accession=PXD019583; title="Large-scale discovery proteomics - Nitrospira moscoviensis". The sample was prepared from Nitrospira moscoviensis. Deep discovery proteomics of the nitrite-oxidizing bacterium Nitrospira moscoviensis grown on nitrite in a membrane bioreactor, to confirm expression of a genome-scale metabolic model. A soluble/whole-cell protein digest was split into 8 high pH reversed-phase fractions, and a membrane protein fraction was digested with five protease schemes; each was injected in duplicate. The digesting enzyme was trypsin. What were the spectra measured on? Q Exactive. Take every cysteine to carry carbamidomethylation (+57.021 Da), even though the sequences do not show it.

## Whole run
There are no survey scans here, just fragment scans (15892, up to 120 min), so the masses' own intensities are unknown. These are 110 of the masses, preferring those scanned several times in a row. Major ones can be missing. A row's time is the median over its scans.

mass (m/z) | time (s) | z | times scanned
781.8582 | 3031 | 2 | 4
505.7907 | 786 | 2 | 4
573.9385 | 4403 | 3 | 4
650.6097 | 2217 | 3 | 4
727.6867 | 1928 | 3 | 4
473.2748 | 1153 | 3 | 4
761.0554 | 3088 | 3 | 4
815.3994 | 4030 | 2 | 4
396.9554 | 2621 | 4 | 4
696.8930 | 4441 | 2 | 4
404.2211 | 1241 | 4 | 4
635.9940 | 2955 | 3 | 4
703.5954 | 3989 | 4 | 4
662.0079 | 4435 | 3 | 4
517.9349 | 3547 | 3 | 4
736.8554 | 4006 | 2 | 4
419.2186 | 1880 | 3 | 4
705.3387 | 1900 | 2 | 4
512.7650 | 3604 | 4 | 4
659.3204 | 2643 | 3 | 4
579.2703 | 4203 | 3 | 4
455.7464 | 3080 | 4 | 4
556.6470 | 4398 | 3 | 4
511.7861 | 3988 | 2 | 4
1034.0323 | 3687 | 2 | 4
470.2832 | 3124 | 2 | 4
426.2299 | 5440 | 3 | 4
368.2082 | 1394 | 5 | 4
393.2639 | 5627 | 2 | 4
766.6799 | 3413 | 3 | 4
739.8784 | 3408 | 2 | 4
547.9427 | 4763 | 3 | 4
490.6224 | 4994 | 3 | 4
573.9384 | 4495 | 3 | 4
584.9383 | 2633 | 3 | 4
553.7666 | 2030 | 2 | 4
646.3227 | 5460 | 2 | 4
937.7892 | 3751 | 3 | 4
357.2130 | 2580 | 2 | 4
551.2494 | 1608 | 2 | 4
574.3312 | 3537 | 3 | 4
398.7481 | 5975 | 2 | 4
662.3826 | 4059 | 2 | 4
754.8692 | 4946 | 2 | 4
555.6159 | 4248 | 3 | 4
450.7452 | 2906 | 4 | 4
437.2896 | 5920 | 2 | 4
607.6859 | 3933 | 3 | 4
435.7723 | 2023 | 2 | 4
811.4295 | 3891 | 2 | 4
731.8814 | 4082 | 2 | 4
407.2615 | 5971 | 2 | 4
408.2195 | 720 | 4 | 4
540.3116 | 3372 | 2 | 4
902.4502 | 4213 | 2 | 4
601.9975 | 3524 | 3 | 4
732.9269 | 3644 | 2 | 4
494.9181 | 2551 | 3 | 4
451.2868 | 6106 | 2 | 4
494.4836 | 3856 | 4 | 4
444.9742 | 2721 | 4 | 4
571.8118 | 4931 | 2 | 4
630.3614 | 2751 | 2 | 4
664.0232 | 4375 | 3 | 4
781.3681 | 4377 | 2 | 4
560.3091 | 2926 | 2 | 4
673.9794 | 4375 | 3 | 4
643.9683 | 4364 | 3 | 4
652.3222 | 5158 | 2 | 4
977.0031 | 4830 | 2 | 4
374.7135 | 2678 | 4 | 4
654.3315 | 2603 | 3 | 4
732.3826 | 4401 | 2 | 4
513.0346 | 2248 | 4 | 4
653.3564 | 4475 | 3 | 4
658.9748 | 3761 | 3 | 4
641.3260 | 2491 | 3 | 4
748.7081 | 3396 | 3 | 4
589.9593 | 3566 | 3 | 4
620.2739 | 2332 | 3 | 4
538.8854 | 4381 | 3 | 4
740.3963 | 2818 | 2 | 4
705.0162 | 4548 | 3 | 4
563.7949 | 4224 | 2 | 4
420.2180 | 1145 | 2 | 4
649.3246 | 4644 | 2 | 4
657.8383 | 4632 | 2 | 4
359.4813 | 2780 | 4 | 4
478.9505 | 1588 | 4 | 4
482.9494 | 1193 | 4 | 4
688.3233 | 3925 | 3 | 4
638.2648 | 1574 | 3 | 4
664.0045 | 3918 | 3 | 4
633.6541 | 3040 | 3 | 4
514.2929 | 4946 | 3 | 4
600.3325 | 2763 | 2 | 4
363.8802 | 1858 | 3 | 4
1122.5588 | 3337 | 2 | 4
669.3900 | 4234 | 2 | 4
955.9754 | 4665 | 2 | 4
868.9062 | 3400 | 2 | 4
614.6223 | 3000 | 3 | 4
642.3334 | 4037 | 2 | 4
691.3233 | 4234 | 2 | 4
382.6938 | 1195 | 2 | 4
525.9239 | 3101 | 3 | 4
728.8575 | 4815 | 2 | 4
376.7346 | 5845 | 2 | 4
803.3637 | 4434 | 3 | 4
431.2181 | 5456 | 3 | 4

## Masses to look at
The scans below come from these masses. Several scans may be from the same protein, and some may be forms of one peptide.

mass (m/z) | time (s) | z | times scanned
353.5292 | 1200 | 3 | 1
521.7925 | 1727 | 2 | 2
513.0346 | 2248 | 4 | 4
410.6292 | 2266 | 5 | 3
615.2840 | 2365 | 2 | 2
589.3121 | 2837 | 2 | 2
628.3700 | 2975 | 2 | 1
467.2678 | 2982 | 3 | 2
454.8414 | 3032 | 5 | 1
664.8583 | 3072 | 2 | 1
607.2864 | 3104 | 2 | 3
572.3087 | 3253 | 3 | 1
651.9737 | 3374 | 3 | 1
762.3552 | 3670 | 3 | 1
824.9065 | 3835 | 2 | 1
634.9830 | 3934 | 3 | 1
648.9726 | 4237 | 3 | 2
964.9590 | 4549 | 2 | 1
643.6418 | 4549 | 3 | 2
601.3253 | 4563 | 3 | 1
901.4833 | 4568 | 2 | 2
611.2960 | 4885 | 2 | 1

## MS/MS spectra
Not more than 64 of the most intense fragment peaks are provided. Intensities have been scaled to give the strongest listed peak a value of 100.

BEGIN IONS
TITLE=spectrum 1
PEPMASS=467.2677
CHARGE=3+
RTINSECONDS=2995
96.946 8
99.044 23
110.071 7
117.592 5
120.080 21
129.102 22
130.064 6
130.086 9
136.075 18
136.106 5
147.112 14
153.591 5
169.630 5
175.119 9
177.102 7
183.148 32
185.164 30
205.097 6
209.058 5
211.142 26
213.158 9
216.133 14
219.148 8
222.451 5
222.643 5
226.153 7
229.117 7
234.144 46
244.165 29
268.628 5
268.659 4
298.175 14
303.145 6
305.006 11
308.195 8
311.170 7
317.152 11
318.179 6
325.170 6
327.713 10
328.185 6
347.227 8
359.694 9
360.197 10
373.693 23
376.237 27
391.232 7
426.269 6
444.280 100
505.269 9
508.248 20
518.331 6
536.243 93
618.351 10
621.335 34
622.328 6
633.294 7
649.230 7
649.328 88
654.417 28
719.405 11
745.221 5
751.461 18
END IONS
Putative peptide: YRSELPPIPLSK
Estimated probability: 99%
From: Uncharacterized protein (NITMOv2_0519, A0A0K2G7Q4)
Labelled peaks:
m/z 129.102: y1-H2O
m/z 130.086: y1-NH3
m/z 136.075: immonium Y
m/z 147.112: y1
m/z 183.148: int LP-CO
m/z 211.142: int LP
m/z 216.133: y2-H2O
m/z 222.643: y4++
m/z 234.144: y2
m/z 268.628: b4++
m/z 298.175: int PLS
m/z 303.145: b2-NH3
m/z 308.195: int LPP
m/z 325.170: b5++
m/z 327.713: y6++
m/z 347.227: y3
m/z 373.693: b6++
m/z 376.237: y7++
m/z 426.269: y4-H2O
m/z 444.280: y4
m/z 508.248: a4
m/z 518.331: int PPIPL
m/z 536.243: b4
m/z 621.335: a5
m/z 649.328: b5
m/z 654.417: y6
m/z 751.461: y7

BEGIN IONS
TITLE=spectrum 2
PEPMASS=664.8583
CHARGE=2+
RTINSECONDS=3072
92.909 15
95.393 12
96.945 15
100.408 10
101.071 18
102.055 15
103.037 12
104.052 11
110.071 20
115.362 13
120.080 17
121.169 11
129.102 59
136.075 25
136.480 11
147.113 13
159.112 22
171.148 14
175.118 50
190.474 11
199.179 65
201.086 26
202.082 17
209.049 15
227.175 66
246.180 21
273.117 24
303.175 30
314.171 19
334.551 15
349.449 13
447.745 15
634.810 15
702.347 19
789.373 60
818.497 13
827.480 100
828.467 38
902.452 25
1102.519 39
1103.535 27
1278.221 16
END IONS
Putative peptide: ILAELSQAAEQR
Estimated probability: 99%
From: M23ase beta-sheet core domain-containing protein (NITMOv2_4162, A0A0K2GIV0)
Labelled peaks:
m/z 101.071: immonium Q
m/z 102.055: immonium E
m/z 175.118: y1
m/z 199.179: a2
m/z 227.175: b2
m/z 303.175: y2
m/z 314.171: int LAE
m/z 702.347: y6
m/z 789.373: y7
m/z 902.452: y8

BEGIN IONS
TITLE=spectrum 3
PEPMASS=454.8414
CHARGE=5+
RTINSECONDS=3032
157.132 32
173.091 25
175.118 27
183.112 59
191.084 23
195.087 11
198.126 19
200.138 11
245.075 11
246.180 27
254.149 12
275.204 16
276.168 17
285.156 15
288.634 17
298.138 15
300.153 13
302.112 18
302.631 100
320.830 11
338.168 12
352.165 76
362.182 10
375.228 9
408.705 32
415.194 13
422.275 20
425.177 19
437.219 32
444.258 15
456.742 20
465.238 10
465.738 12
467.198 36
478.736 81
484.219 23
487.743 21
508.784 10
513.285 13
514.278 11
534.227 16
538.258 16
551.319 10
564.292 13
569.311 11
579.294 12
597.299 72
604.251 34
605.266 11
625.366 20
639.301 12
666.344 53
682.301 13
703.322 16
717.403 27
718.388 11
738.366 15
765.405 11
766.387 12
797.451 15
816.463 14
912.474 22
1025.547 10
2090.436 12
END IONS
Putative peptide: HGSGQHVLGTVTAIDATHIEVK
Estimated probability: 99%
From: DUF5666 domain-containing protein (NITMOv2_0572, A0A0K2G7S6)
Labelled peaks:
m/z 173.091: int TA
m/z 195.087: b2
m/z 246.180: y2
m/z 300.153: int AID
m/z 302.631: b6++
m/z 352.165: b7++
m/z 375.228: y3
m/z 408.705: b8++
m/z 425.177: int DATH
m/z 437.219: b9++
m/z 456.742: y8++
m/z 467.198: b5
m/z 478.736: b10-H2O++
m/z 487.743: b10++
m/z 513.285: y9++
m/z 579.294: b12-NH3++
m/z 604.251: b6
m/z 625.366: y5
m/z 703.322: b7
m/z 797.451: y7
m/z 912.474: y8
m/z 1025.547: y9

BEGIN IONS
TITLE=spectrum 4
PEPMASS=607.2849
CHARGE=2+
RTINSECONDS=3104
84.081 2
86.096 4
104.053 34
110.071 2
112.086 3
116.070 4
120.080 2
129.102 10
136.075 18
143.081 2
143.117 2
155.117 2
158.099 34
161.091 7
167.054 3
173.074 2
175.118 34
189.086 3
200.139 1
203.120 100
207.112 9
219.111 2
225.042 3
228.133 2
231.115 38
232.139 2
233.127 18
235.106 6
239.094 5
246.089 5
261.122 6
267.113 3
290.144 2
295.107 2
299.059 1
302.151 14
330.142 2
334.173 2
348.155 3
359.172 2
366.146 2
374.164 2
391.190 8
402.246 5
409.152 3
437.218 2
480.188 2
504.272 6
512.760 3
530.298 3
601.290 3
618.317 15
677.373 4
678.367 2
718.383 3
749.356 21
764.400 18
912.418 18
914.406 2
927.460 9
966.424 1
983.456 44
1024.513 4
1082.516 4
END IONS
Putative peptide: MVAYMNITDR
Estimated probability: 99%
From: Aconitate hydratase A (acnA, A0A0K2G845)
Labelled peaks:
m/z 86.096: immonium L/I
m/z 104.053: immonium M
m/z 112.086: immonium R-NH3
m/z 136.075: immonium Y
m/z 175.118: y1
m/z 200.139: int NI-CO
m/z 203.120: a2
m/z 207.112: int AY-CO
m/z 228.133: int NI
m/z 231.115: b2
m/z 235.106: int AY
m/z 246.089: int MN
m/z 267.113: int YM-CO
m/z 290.144: y2
m/z 295.107: int YM
m/z 302.151: b3
m/z 334.173: int VAY
m/z 359.172: int MNI
m/z 366.146: int AYM
m/z 374.164: y3-NH3
m/z 391.190: y3
m/z 409.152: int YMN
m/z 480.188: int AYMN
m/z 504.272: y4
m/z 601.290: y5-NH3
m/z 618.317: y5
m/z 749.356: y6
m/z 912.418: y7
m/z 966.424: y8-NH3
m/z 983.456: y8
m/z 1082.516: y9

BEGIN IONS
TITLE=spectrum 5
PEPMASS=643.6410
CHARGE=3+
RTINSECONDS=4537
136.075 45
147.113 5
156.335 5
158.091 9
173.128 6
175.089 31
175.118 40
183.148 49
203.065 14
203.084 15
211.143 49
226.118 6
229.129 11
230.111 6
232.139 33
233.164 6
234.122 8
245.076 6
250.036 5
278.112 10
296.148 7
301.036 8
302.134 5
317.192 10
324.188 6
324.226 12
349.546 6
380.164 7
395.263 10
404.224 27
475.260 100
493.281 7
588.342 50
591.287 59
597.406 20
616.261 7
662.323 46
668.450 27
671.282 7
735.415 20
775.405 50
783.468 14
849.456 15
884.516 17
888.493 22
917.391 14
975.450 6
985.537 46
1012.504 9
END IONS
Putative peptide: AMDENKEVYNFLASAAR
Estimated probability: 99%
From: Aconitate hydratase A (acnA, A0A0K2G845)
Labelled peaks:
m/z 136.075: immonium Y
m/z 158.091: y1-NH3
m/z 175.089: a2
m/z 175.118: y1
m/z 203.084: b2
m/z 229.129: y2-NH3
m/z 230.111: int ASA
m/z 245.076: int DE
m/z 278.112: int YN
m/z 317.192: y3
m/z 404.224: y4
m/z 475.260: y5
m/z 588.342: y6
m/z 671.282: b11++
m/z 735.415: y7
m/z 849.456: y8
m/z 917.391: b8
m/z 1012.504: y9
Likely interfering peptide: SDVPLLAPFDGR [z=2] - b2 203.065, y2 232.139, b3 302.134, y5 591.287, y6 662.323, y7 775.405, y8 888.493, y9 985.537

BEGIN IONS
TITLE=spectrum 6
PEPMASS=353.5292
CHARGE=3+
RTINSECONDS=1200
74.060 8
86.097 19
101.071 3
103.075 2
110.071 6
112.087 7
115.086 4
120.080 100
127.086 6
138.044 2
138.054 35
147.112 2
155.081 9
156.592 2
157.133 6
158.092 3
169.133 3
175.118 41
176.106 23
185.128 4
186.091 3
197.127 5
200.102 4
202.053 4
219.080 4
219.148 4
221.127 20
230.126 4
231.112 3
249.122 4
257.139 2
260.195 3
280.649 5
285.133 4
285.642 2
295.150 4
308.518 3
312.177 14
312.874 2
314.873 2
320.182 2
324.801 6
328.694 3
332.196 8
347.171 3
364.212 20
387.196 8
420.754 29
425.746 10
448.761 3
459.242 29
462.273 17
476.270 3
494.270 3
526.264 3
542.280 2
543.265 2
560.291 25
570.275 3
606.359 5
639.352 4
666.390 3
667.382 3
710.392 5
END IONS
Putative peptide: AM[Oxidation]LALRPDR
Estimated probability: 99%
From: Aconitate hydratase A (acnA, A0A0K2G845)
Labelled peaks:
m/z 86.097: immonium L/I
m/z 112.087: immonium R-NH3
m/z 155.081: b2-CH4SO
m/z 158.092: y1-NH3
m/z 175.118: y1
m/z 219.080: b2
m/z 320.182: y5-NH3++
m/z 328.694: y5++
m/z 332.196: p-CH4SO+++
m/z 364.212: y6++
m/z 387.196: y3
m/z 420.754: y7++
m/z 462.273: y8-CH4SO++
m/z 494.270: y8++
m/z 639.352: y5-NH3
m/z 710.392: y6-NH3

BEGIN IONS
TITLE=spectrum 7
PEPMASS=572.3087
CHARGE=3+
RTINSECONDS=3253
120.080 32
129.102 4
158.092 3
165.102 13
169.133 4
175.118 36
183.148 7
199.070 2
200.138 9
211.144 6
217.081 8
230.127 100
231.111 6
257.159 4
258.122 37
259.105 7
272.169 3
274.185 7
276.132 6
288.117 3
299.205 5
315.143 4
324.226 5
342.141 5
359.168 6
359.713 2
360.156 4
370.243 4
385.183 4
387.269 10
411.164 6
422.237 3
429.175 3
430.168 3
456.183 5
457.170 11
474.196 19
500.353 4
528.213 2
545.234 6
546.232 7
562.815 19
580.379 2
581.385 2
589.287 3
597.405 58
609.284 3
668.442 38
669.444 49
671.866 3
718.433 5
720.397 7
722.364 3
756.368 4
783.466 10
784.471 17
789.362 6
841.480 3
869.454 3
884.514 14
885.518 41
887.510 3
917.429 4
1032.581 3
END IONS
Putative peptide: FQPPVGEELPAKGFAK
Estimated probability: 90%
From: Aconitate hydratase A (acnA, A0A0K2G845)
Labelled peaks:
m/z 120.080: immonium F
m/z 129.102: y1-H2O
m/z 200.138: y2-H2O
m/z 258.122: b2-H2O
m/z 259.105: b2-NH3
m/z 276.132: b2
m/z 359.713: y7++
m/z 422.237: y4
m/z 671.866: y13++
m/z 720.397: y14++

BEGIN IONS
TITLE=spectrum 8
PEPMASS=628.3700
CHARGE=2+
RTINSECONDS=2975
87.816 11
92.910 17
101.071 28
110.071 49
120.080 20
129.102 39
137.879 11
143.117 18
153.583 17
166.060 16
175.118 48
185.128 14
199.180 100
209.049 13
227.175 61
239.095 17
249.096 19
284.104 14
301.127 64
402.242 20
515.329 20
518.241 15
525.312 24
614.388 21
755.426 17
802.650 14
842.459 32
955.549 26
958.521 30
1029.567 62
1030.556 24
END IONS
Putative peptide: LLASEQVIQVR
Estimated probability: 99%
From: Putative ATP dependent transcriptional activator (NITMOv2_1033, A0A0K2G9D5)
Labelled peaks:
m/z 101.071: immonium Q
m/z 175.118: y1
m/z 185.128: int LA
m/z 199.180: a2
m/z 227.175: b2
m/z 402.242: y3
m/z 515.329: y4
m/z 958.521: y8
m/z 1029.567: y9

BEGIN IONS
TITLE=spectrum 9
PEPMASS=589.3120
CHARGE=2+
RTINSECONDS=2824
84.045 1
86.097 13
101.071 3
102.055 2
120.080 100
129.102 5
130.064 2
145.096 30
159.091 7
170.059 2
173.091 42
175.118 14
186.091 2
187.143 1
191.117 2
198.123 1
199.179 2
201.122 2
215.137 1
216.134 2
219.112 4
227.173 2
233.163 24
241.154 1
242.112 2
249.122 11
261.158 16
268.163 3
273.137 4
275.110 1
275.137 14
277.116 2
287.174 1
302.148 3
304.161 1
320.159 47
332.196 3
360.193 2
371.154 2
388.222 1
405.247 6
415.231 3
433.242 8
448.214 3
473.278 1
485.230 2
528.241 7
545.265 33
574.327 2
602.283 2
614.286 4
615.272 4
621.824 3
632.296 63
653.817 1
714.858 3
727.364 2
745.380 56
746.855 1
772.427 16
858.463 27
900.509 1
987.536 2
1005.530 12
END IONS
Putative peptide: TAFLISPGSER
Estimated probability: 99%
From: Aconitate hydratase A (acnA, A0A0K2G845)
Labelled peaks:
m/z 84.045: immonium E-H2O
m/z 86.097: immonium L/I
m/z 102.055: immonium E
m/z 120.080: immonium F
m/z 145.096: a2
m/z 173.091: b2
m/z 175.118: y1
m/z 191.117: int AF-CO
m/z 199.179: int LI-CO
m/z 201.122: int IS
m/z 219.112: int AF
m/z 227.173: int LI
m/z 233.163: int FL-CO
m/z 242.112: int SPG
m/z 261.158: int FL
m/z 273.137: y5++
m/z 302.148: b3-H2O
m/z 304.161: y2
m/z 320.159: b3
m/z 332.196: int AFL
m/z 371.154: int PGSE
m/z 405.247: a4
m/z 415.231: b4-H2O
m/z 433.242: b4
m/z 448.214: y4
m/z 528.241: y5-NH3
m/z 545.265: y5
m/z 614.286: y6-H2O
m/z 615.272: y6-NH3
m/z 632.296: y6
m/z 727.364: y7-H2O
m/z 745.380: y7
m/z 858.463: y8
m/z 1005.530: y9

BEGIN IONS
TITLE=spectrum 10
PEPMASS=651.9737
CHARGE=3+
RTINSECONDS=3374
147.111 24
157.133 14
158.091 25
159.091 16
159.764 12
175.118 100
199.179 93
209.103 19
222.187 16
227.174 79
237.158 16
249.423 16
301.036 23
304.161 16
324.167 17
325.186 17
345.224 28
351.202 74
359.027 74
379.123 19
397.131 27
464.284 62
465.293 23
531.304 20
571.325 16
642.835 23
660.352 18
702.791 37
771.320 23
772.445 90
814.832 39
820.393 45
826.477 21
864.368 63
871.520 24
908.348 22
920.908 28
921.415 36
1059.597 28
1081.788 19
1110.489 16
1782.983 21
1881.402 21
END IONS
Putative peptide: ILVSHADNFDTQTWER, carrying a sodium ion in place of a proton (+21.982 Da) at an undetermined site
Estimated probability: 90%
From: Aconitate hydratase A (acnA, A0A0K2G845)
Labelled peaks:
m/z 158.091: y1-NH3
m/z 159.091: immonium W
m/z 175.118: y1
m/z 199.179: a2
m/z 227.174: b2
m/z 304.161: y2
m/z 324.167: int VSH
m/z 702.791: y11++
m/z 771.320: y12++
m/z 814.832: y13++
m/z 820.393: y6
m/z 864.368: y14++
m/z 920.908: y15++
m/z 921.415: y15++ 13C

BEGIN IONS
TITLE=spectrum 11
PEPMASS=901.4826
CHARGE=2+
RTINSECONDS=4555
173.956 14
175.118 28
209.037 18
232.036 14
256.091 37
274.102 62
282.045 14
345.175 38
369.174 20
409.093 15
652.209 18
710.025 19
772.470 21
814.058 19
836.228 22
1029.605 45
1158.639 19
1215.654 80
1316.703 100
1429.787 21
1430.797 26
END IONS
Putative peptide: GTDVLTGESGLTIAQIAR
Estimated probability: 90%
From: Aconitate hydratase A (acnA, A0A0K2G845)
Labelled peaks:
m/z 175.118: y1
m/z 256.091: b3-H2O
m/z 274.102: b3
m/z 772.470: y7
m/z 1029.605: y10
m/z 1158.639: y11
m/z 1215.654: y12
m/z 1316.703: y13
m/z 1429.787: y14
m/z 1430.797: y14 13C

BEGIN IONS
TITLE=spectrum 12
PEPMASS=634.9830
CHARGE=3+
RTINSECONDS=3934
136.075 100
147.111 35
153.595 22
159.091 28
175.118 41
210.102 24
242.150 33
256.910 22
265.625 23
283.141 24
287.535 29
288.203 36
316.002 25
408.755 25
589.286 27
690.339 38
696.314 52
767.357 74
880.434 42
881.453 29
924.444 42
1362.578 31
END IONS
Putative peptide: HGLAMADAIVYATAQDQK
Estimated probability: 90%
From: Ribonuclease VapC (vapC, A0A0K2GIA7)
Labelled peaks:
m/z 136.075: immonium Y
m/z 147.111: y1
m/z 242.150: int GLA
m/z 589.286: y5
m/z 690.339: y6
m/z 696.314: b7
m/z 767.357: b8
m/z 880.434: b9
m/z 924.444: y8

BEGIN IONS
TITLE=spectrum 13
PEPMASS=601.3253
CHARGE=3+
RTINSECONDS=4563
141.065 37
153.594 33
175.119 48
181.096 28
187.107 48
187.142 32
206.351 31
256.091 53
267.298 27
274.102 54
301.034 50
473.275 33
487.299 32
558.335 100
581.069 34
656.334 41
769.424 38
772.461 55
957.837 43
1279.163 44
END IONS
Same neutral mass as scan 11, in a different charge state and at about the same time. The peaks in common include that scan's b3, y1 and y7.
Putative peptide: GTDVLTGESGLTIAQIAR
Estimated probability: 90%
From: Aconitate hydratase A (acnA, A0A0K2G845)
Labelled peaks:
m/z 141.065: b2-H2O
m/z 175.119: y1
m/z 256.091: b3-H2O
m/z 274.102: b3
m/z 487.299: y4
m/z 558.335: y5
m/z 772.461: y7

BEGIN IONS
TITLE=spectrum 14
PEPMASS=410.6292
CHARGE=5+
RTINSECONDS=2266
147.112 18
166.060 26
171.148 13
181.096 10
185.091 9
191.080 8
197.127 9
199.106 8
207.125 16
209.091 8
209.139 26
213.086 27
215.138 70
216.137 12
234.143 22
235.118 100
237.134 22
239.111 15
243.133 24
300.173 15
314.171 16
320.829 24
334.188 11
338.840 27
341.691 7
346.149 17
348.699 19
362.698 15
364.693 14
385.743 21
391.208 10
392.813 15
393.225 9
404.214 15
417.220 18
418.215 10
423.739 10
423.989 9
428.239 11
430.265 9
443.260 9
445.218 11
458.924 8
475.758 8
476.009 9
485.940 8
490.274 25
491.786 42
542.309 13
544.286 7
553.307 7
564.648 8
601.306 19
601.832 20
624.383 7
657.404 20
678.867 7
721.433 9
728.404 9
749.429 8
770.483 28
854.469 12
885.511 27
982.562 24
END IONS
Putative peptide: LEPHVVGPHTPDLARPVSK
Estimated probability: 99%
From: Aconitate hydratase A (acnA, A0A0K2G845)
Labelled peaks:
m/z 147.112: y1
m/z 207.125: y4-NH3++
m/z 215.138: a2
m/z 216.137: y2-H2O
m/z 234.143: y2
m/z 243.133: b2
m/z 334.188: int PHV
m/z 385.743: y7++
m/z 391.208: int VGPH
m/z 393.225: int HVVG
m/z 430.265: y4
m/z 443.260: y8++
m/z 458.924: y13+++
m/z 490.274: int PHVVG
m/z 491.786: y9++
m/z 542.309: y10++
m/z 553.307: int PDLAR
m/z 601.832: y11-H2O++
m/z 657.404: y6
m/z 678.867: y13-H2O++
m/z 728.404: y14-H2O++
m/z 770.483: y7
m/z 885.511: y8
m/z 982.562: y9

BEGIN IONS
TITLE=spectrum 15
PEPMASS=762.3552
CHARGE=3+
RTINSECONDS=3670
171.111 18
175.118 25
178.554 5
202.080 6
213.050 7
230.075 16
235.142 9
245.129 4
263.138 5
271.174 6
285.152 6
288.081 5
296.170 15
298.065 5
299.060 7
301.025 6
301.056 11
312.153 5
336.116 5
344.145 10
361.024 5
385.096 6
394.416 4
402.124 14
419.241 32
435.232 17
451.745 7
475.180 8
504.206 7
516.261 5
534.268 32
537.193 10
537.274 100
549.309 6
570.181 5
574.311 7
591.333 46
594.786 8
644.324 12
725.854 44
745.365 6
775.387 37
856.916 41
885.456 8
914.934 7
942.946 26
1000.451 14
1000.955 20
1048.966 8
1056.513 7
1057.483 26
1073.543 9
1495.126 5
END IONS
Putative peptide: no reliable match

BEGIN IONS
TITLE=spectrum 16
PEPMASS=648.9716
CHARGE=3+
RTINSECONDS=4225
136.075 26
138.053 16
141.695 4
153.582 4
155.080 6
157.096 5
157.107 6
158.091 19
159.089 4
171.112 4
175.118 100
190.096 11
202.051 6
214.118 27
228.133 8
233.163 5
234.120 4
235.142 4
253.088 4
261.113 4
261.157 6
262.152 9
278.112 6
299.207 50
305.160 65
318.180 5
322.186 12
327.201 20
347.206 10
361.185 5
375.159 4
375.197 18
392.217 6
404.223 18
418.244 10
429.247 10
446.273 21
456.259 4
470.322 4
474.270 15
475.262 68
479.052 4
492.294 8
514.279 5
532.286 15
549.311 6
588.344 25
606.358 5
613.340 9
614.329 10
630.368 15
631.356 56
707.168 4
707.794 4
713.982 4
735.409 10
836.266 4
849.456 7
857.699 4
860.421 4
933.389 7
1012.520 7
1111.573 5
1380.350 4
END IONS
Against scan 5, the neutral mass is about 15.99 Da heavier. Shared peaks include scan 5's y1, y4, y5, y6, y7, y8 and y9. Shifted by that mass: that scan's b8 to 933.389.
Putative peptide: AM[Oxidation]DENKEVYNFLASAAR
Estimated probability: 99%
From: Aconitate hydratase A (acnA, A0A0K2G845)
Labelled peaks:
m/z 136.075: immonium Y
m/z 155.080: b2-CH4SO
m/z 157.107: y1-H2O
m/z 158.091: y1-NH3
m/z 175.118: y1
m/z 404.223: y4
m/z 475.262: y5
m/z 588.344: y6
m/z 735.409: y7
m/z 849.456: y8
m/z 933.389: b8
m/z 1012.520: y9
m/z 1111.573: y10

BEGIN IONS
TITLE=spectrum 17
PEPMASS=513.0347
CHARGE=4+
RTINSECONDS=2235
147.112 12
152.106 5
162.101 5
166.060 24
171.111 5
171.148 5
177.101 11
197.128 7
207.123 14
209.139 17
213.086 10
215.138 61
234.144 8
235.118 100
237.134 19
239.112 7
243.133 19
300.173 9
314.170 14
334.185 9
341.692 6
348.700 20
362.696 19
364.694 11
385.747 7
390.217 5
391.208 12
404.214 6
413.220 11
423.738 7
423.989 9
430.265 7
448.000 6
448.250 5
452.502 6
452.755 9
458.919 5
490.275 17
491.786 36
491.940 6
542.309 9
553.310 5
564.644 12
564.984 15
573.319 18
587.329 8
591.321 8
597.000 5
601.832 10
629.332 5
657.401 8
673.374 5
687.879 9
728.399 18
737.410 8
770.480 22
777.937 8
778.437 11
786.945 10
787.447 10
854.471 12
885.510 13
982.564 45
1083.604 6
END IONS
The same neutral mass as scan 14, in a different charge state. Shared peaks include that scan's y6, y7, y7++, y8, y9, y9++, y10++ and y13+++.
Putative peptide: LEPHVVGPHTPDLARPVSK
Estimated probability: 99%
From: Aconitate hydratase A (acnA, A0A0K2G845)
Labelled peaks:
m/z 147.112: y1
m/z 197.128: int PV
m/z 207.123: y4-NH3++
m/z 209.139: int HV-CO
m/z 213.086: int PD
m/z 215.138: a2
m/z 234.144: y2
m/z 235.118: int PH
m/z 237.134: int HV
m/z 239.112: int HT
m/z 243.133: b2
m/z 334.185: int PHV
m/z 385.747: y7++
m/z 391.208: int VGPH
m/z 430.265: y4
m/z 452.502: y17++++
m/z 452.755: y17++++ 13C
m/z 458.919: y13+++
m/z 490.275: int PHVVG
m/z 491.786: y9++
m/z 491.940: y14+++
m/z 542.309: y10++
m/z 553.310: int PDLAR
m/z 587.329: int PHVVGP
m/z 601.832: y11-H2O++
m/z 657.401: y6
m/z 687.879: y13++
m/z 728.399: y14-H2O++
m/z 737.410: y14++
m/z 770.480: y7
m/z 777.937: y15-H2O++
m/z 778.437: y15-NH3++
m/z 786.945: y15++
m/z 787.447: y15++ 13C
m/z 885.510: y8
m/z 982.564: y9
m/z 1083.604: y10

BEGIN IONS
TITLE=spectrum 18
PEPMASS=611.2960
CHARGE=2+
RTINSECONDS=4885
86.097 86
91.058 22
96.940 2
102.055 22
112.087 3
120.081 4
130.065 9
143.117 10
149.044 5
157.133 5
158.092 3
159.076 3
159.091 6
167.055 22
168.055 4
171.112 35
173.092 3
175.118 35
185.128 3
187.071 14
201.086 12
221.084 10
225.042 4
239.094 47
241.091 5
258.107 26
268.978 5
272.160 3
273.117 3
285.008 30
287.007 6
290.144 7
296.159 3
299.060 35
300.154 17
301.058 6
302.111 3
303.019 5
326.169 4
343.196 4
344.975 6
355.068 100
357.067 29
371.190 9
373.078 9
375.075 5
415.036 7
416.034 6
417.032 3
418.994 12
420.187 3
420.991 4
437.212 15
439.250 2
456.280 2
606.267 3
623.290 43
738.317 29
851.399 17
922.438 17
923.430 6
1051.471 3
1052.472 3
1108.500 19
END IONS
Putative peptide: LGEALDWFDR
Estimated probability: 99%
From: NADH-quinone oxidoreductase, membrane subunit L (nuoL, A0A0K2G6W3)
Labelled peaks:
m/z 86.097: immonium L/I
m/z 102.055: immonium E
m/z 112.087: immonium R-NH3
m/z 120.081: immonium F
m/z 143.117: a2
m/z 157.133: int AL-CO
m/z 158.092: y1-NH3
m/z 159.076: int GE-CO
m/z 159.091: immonium W
m/z 171.112: b2
m/z 173.092: int EA-CO
m/z 175.118: y1
m/z 185.128: int AL
m/z 187.071: int GE
m/z 201.086: int EA
m/z 258.107: int GEA
m/z 272.160: a3
m/z 273.117: y2-NH3
m/z 290.144: y2
m/z 300.154: b3
m/z 302.111: int DW
m/z 343.196: a4
m/z 371.190: b4
m/z 420.187: y3-NH3
m/z 437.212: y3
m/z 606.267: y4-NH3
m/z 623.290: y4
m/z 738.317: y5
m/z 851.399: y6
m/z 922.438: y7
m/z 1051.471: y8
m/z 1052.472: y8 13C
m/z 1108.500: y9

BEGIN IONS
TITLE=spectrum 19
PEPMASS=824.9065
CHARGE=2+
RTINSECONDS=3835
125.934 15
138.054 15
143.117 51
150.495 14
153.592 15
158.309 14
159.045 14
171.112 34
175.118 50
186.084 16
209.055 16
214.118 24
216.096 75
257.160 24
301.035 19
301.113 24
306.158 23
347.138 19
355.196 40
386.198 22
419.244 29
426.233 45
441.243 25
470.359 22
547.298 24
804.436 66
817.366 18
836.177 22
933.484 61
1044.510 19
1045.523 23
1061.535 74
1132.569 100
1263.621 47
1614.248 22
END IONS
Putative peptide: GLSQMAQEGTVQIMR
Estimated probability: 99%
From: Peptide chain release factor 3 (prfC, A0A0K2GBV2)
Labelled peaks:
m/z 143.117: a2
m/z 171.112: b2
m/z 175.118: y1
m/z 216.096: int SQ
m/z 306.158: y2
m/z 347.138: int SQM
m/z 386.198: b4
m/z 419.244: y3
m/z 547.298: y4
m/z 804.436: y7
m/z 933.484: y8
m/z 1044.510: y9-NH3
m/z 1061.535: y9
m/z 1132.569: y10
m/z 1263.621: y11

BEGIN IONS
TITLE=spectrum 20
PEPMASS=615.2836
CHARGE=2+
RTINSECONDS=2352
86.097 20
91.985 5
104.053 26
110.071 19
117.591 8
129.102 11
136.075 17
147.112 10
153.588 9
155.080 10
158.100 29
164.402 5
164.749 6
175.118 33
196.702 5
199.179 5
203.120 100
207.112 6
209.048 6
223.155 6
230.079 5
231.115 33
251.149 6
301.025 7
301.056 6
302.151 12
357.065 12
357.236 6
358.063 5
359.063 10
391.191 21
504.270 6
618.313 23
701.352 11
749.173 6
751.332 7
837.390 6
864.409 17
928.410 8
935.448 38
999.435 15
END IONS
Compared with scan 4, the neutral mass is about 16.00 Da heavier. Shared peaks include that scan's b2, b3, y1, y3, y4 and y5. Shifted by that mass: that scan's y7 to 928.410, y8 to 999.435.
Putative peptide: MVAYM[Oxidation]NITDR
Estimated probability: 99%
From: Aconitate hydratase A (acnA, A0A0K2G845)
Labelled peaks:
m/z 86.097: immonium L/I
m/z 104.053: immonium M
m/z 136.075: immonium Y
m/z 175.118: y1
m/z 203.120: a2
m/z 231.115: b2
m/z 302.151: b3
m/z 391.191: y3
m/z 504.270: y4
m/z 618.313: y5
m/z 701.352: y6-CH4SO
m/z 928.410: y7
m/z 935.448: y8-CH4SO
m/z 999.435: y8

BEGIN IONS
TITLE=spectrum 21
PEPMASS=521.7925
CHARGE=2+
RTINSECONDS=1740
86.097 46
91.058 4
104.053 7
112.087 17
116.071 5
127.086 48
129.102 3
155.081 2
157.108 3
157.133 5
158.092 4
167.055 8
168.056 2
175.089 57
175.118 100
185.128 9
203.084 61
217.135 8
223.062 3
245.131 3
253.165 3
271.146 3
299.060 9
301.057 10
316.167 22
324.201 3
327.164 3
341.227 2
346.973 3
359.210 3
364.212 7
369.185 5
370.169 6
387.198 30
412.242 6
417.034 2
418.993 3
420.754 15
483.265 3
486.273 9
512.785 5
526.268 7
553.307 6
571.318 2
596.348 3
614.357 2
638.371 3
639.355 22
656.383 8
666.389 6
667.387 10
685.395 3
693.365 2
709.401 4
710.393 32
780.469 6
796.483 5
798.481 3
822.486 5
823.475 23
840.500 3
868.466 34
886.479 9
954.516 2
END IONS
Against scan 6, the neutral mass is about 16.00 Da lighter. Shared peaks include that scan's y1, y6++ and y7++. Moved by the same mass, divided by the ion's charge: scan 6's b2 to 203.084, y8++ to 486.273.
Putative peptide: AMLALRPDR
Estimated probability: 99%
From: Aconitate hydratase A (acnA, A0A0K2G845)
Labelled peaks:
m/z 86.097: immonium L/I
m/z 104.053: immonium M
m/z 112.087: immonium R-NH3
m/z 157.108: y1-H2O
m/z 157.133: int LA-CO
m/z 158.092: y1-NH3
m/z 175.089: a2
m/z 175.118: y1
m/z 185.128: int LA
m/z 203.084: b2
m/z 217.135: int ML-CO
m/z 245.131: int ML
m/z 316.167: b3
m/z 341.227: int ALR
m/z 364.212: y6++
m/z 369.185: y3-H2O
m/z 370.169: y3-NH3
m/z 412.242: y7-NH3++
m/z 420.754: y7++
m/z 486.273: y8++
m/z 512.785: p-H2O++
m/z 526.268: y4-NH3
m/z 638.371: b6-H2O
m/z 639.355: b6-NH3
m/z 656.383: b6
m/z 709.401: y6-H2O
m/z 710.393: y6-NH3
m/z 822.486: y7-H2O
m/z 823.475: y7-NH3
m/z 840.500: y7
m/z 868.466: b8
m/z 954.516: y8-NH3

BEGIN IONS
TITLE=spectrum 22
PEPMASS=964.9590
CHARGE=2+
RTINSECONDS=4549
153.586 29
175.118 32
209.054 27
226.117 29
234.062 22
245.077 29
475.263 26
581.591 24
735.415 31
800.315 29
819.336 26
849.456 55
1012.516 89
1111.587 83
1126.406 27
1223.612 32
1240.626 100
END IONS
The same neutral mass as scan 5, at another charge and at about the same time. The peaks in common include that scan's y1, y5, y7, y8 and y9.
Putative peptide: AMDENKEVYNFLASAAR
Estimated probability: 90%
From: Aconitate hydratase A (acnA, A0A0K2G845)
Labelled peaks:
m/z 175.118: y1
m/z 245.077: int DE
m/z 475.263: y5
m/z 735.415: y7
m/z 800.315: b7-H2O
m/z 849.456: y8
m/z 1012.516: y9
m/z 1111.587: y10
m/z 1223.612: y11-NH3
m/z 1240.626: y11

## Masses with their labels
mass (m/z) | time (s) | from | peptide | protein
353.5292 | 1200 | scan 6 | AM[Oxidation]LALRPDR | acnA
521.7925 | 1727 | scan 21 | AMLALRPDR | acnA
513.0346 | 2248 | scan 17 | LEPHVVGPHTPDLARPVSK | acnA
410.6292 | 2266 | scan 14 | LEPHVVGPHTPDLARPVSK | acnA
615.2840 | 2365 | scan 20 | MVAYM[Oxidation]NITDR | acnA
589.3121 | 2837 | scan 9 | TAFLISPGSER | acnA
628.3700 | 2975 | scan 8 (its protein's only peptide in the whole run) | LLASEQVIQVR | Putative ATP dependent transcriptional activator (A0A0K2G9D5) (rests on one peptide)
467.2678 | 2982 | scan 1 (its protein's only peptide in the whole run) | YRSELPPIPLSK | Uncharacterized protein (A0A0K2G7Q4) (rests on one peptide)
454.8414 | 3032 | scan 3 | HGSGQHVLGTVTAIDATHIEVK | DUF5666 domain-containing protein (A0A0K2G7S6)
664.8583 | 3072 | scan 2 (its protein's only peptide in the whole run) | ILAELSQAAEQR | M23ase beta-sheet core domain-containing protein (A0A0K2GIV0) (rests on one peptide)
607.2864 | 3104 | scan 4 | MVAYMNITDR | acnA
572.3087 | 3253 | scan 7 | FQPPVGEELPAKGFAK | acnA
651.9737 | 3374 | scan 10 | ILVSHADNFDTQTWER plus a sodium ion in place of a proton (+21.982 Da), site not determined | acnA
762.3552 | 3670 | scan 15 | no label | -
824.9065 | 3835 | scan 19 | GLSQMAQEGTVQIMR | prfC
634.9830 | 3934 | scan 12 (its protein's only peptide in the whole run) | HGLAMADAIVYATAQDQK | vapC (rests on one peptide)
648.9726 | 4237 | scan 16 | AM[Oxidation]DENKEVYNFLASAAR | acnA
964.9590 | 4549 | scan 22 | AMDENKEVYNFLASAAR | acnA
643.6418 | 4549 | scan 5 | AMDENKEVYNFLASAAR | acnA
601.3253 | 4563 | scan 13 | GTDVLTGESGLTIAQIAR | acnA
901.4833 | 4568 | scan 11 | GTDVLTGESGLTIAQIAR | acnA
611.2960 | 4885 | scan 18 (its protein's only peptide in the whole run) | LGEALDWFDR | nuoL (rests on one peptide)

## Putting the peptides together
- Scans 4, 5, 6, 7, 9, 10, 11, 13, 14, 16, 17, 20, 21 and 22: 8 peptides of Aconitate hydratase A (acnA, A0A0K2G845). These scans cover residues 34-49, 52-60, 108-124, 268-277, 316-334, 383-393, 495-510 and 603-620 of its 748 residues.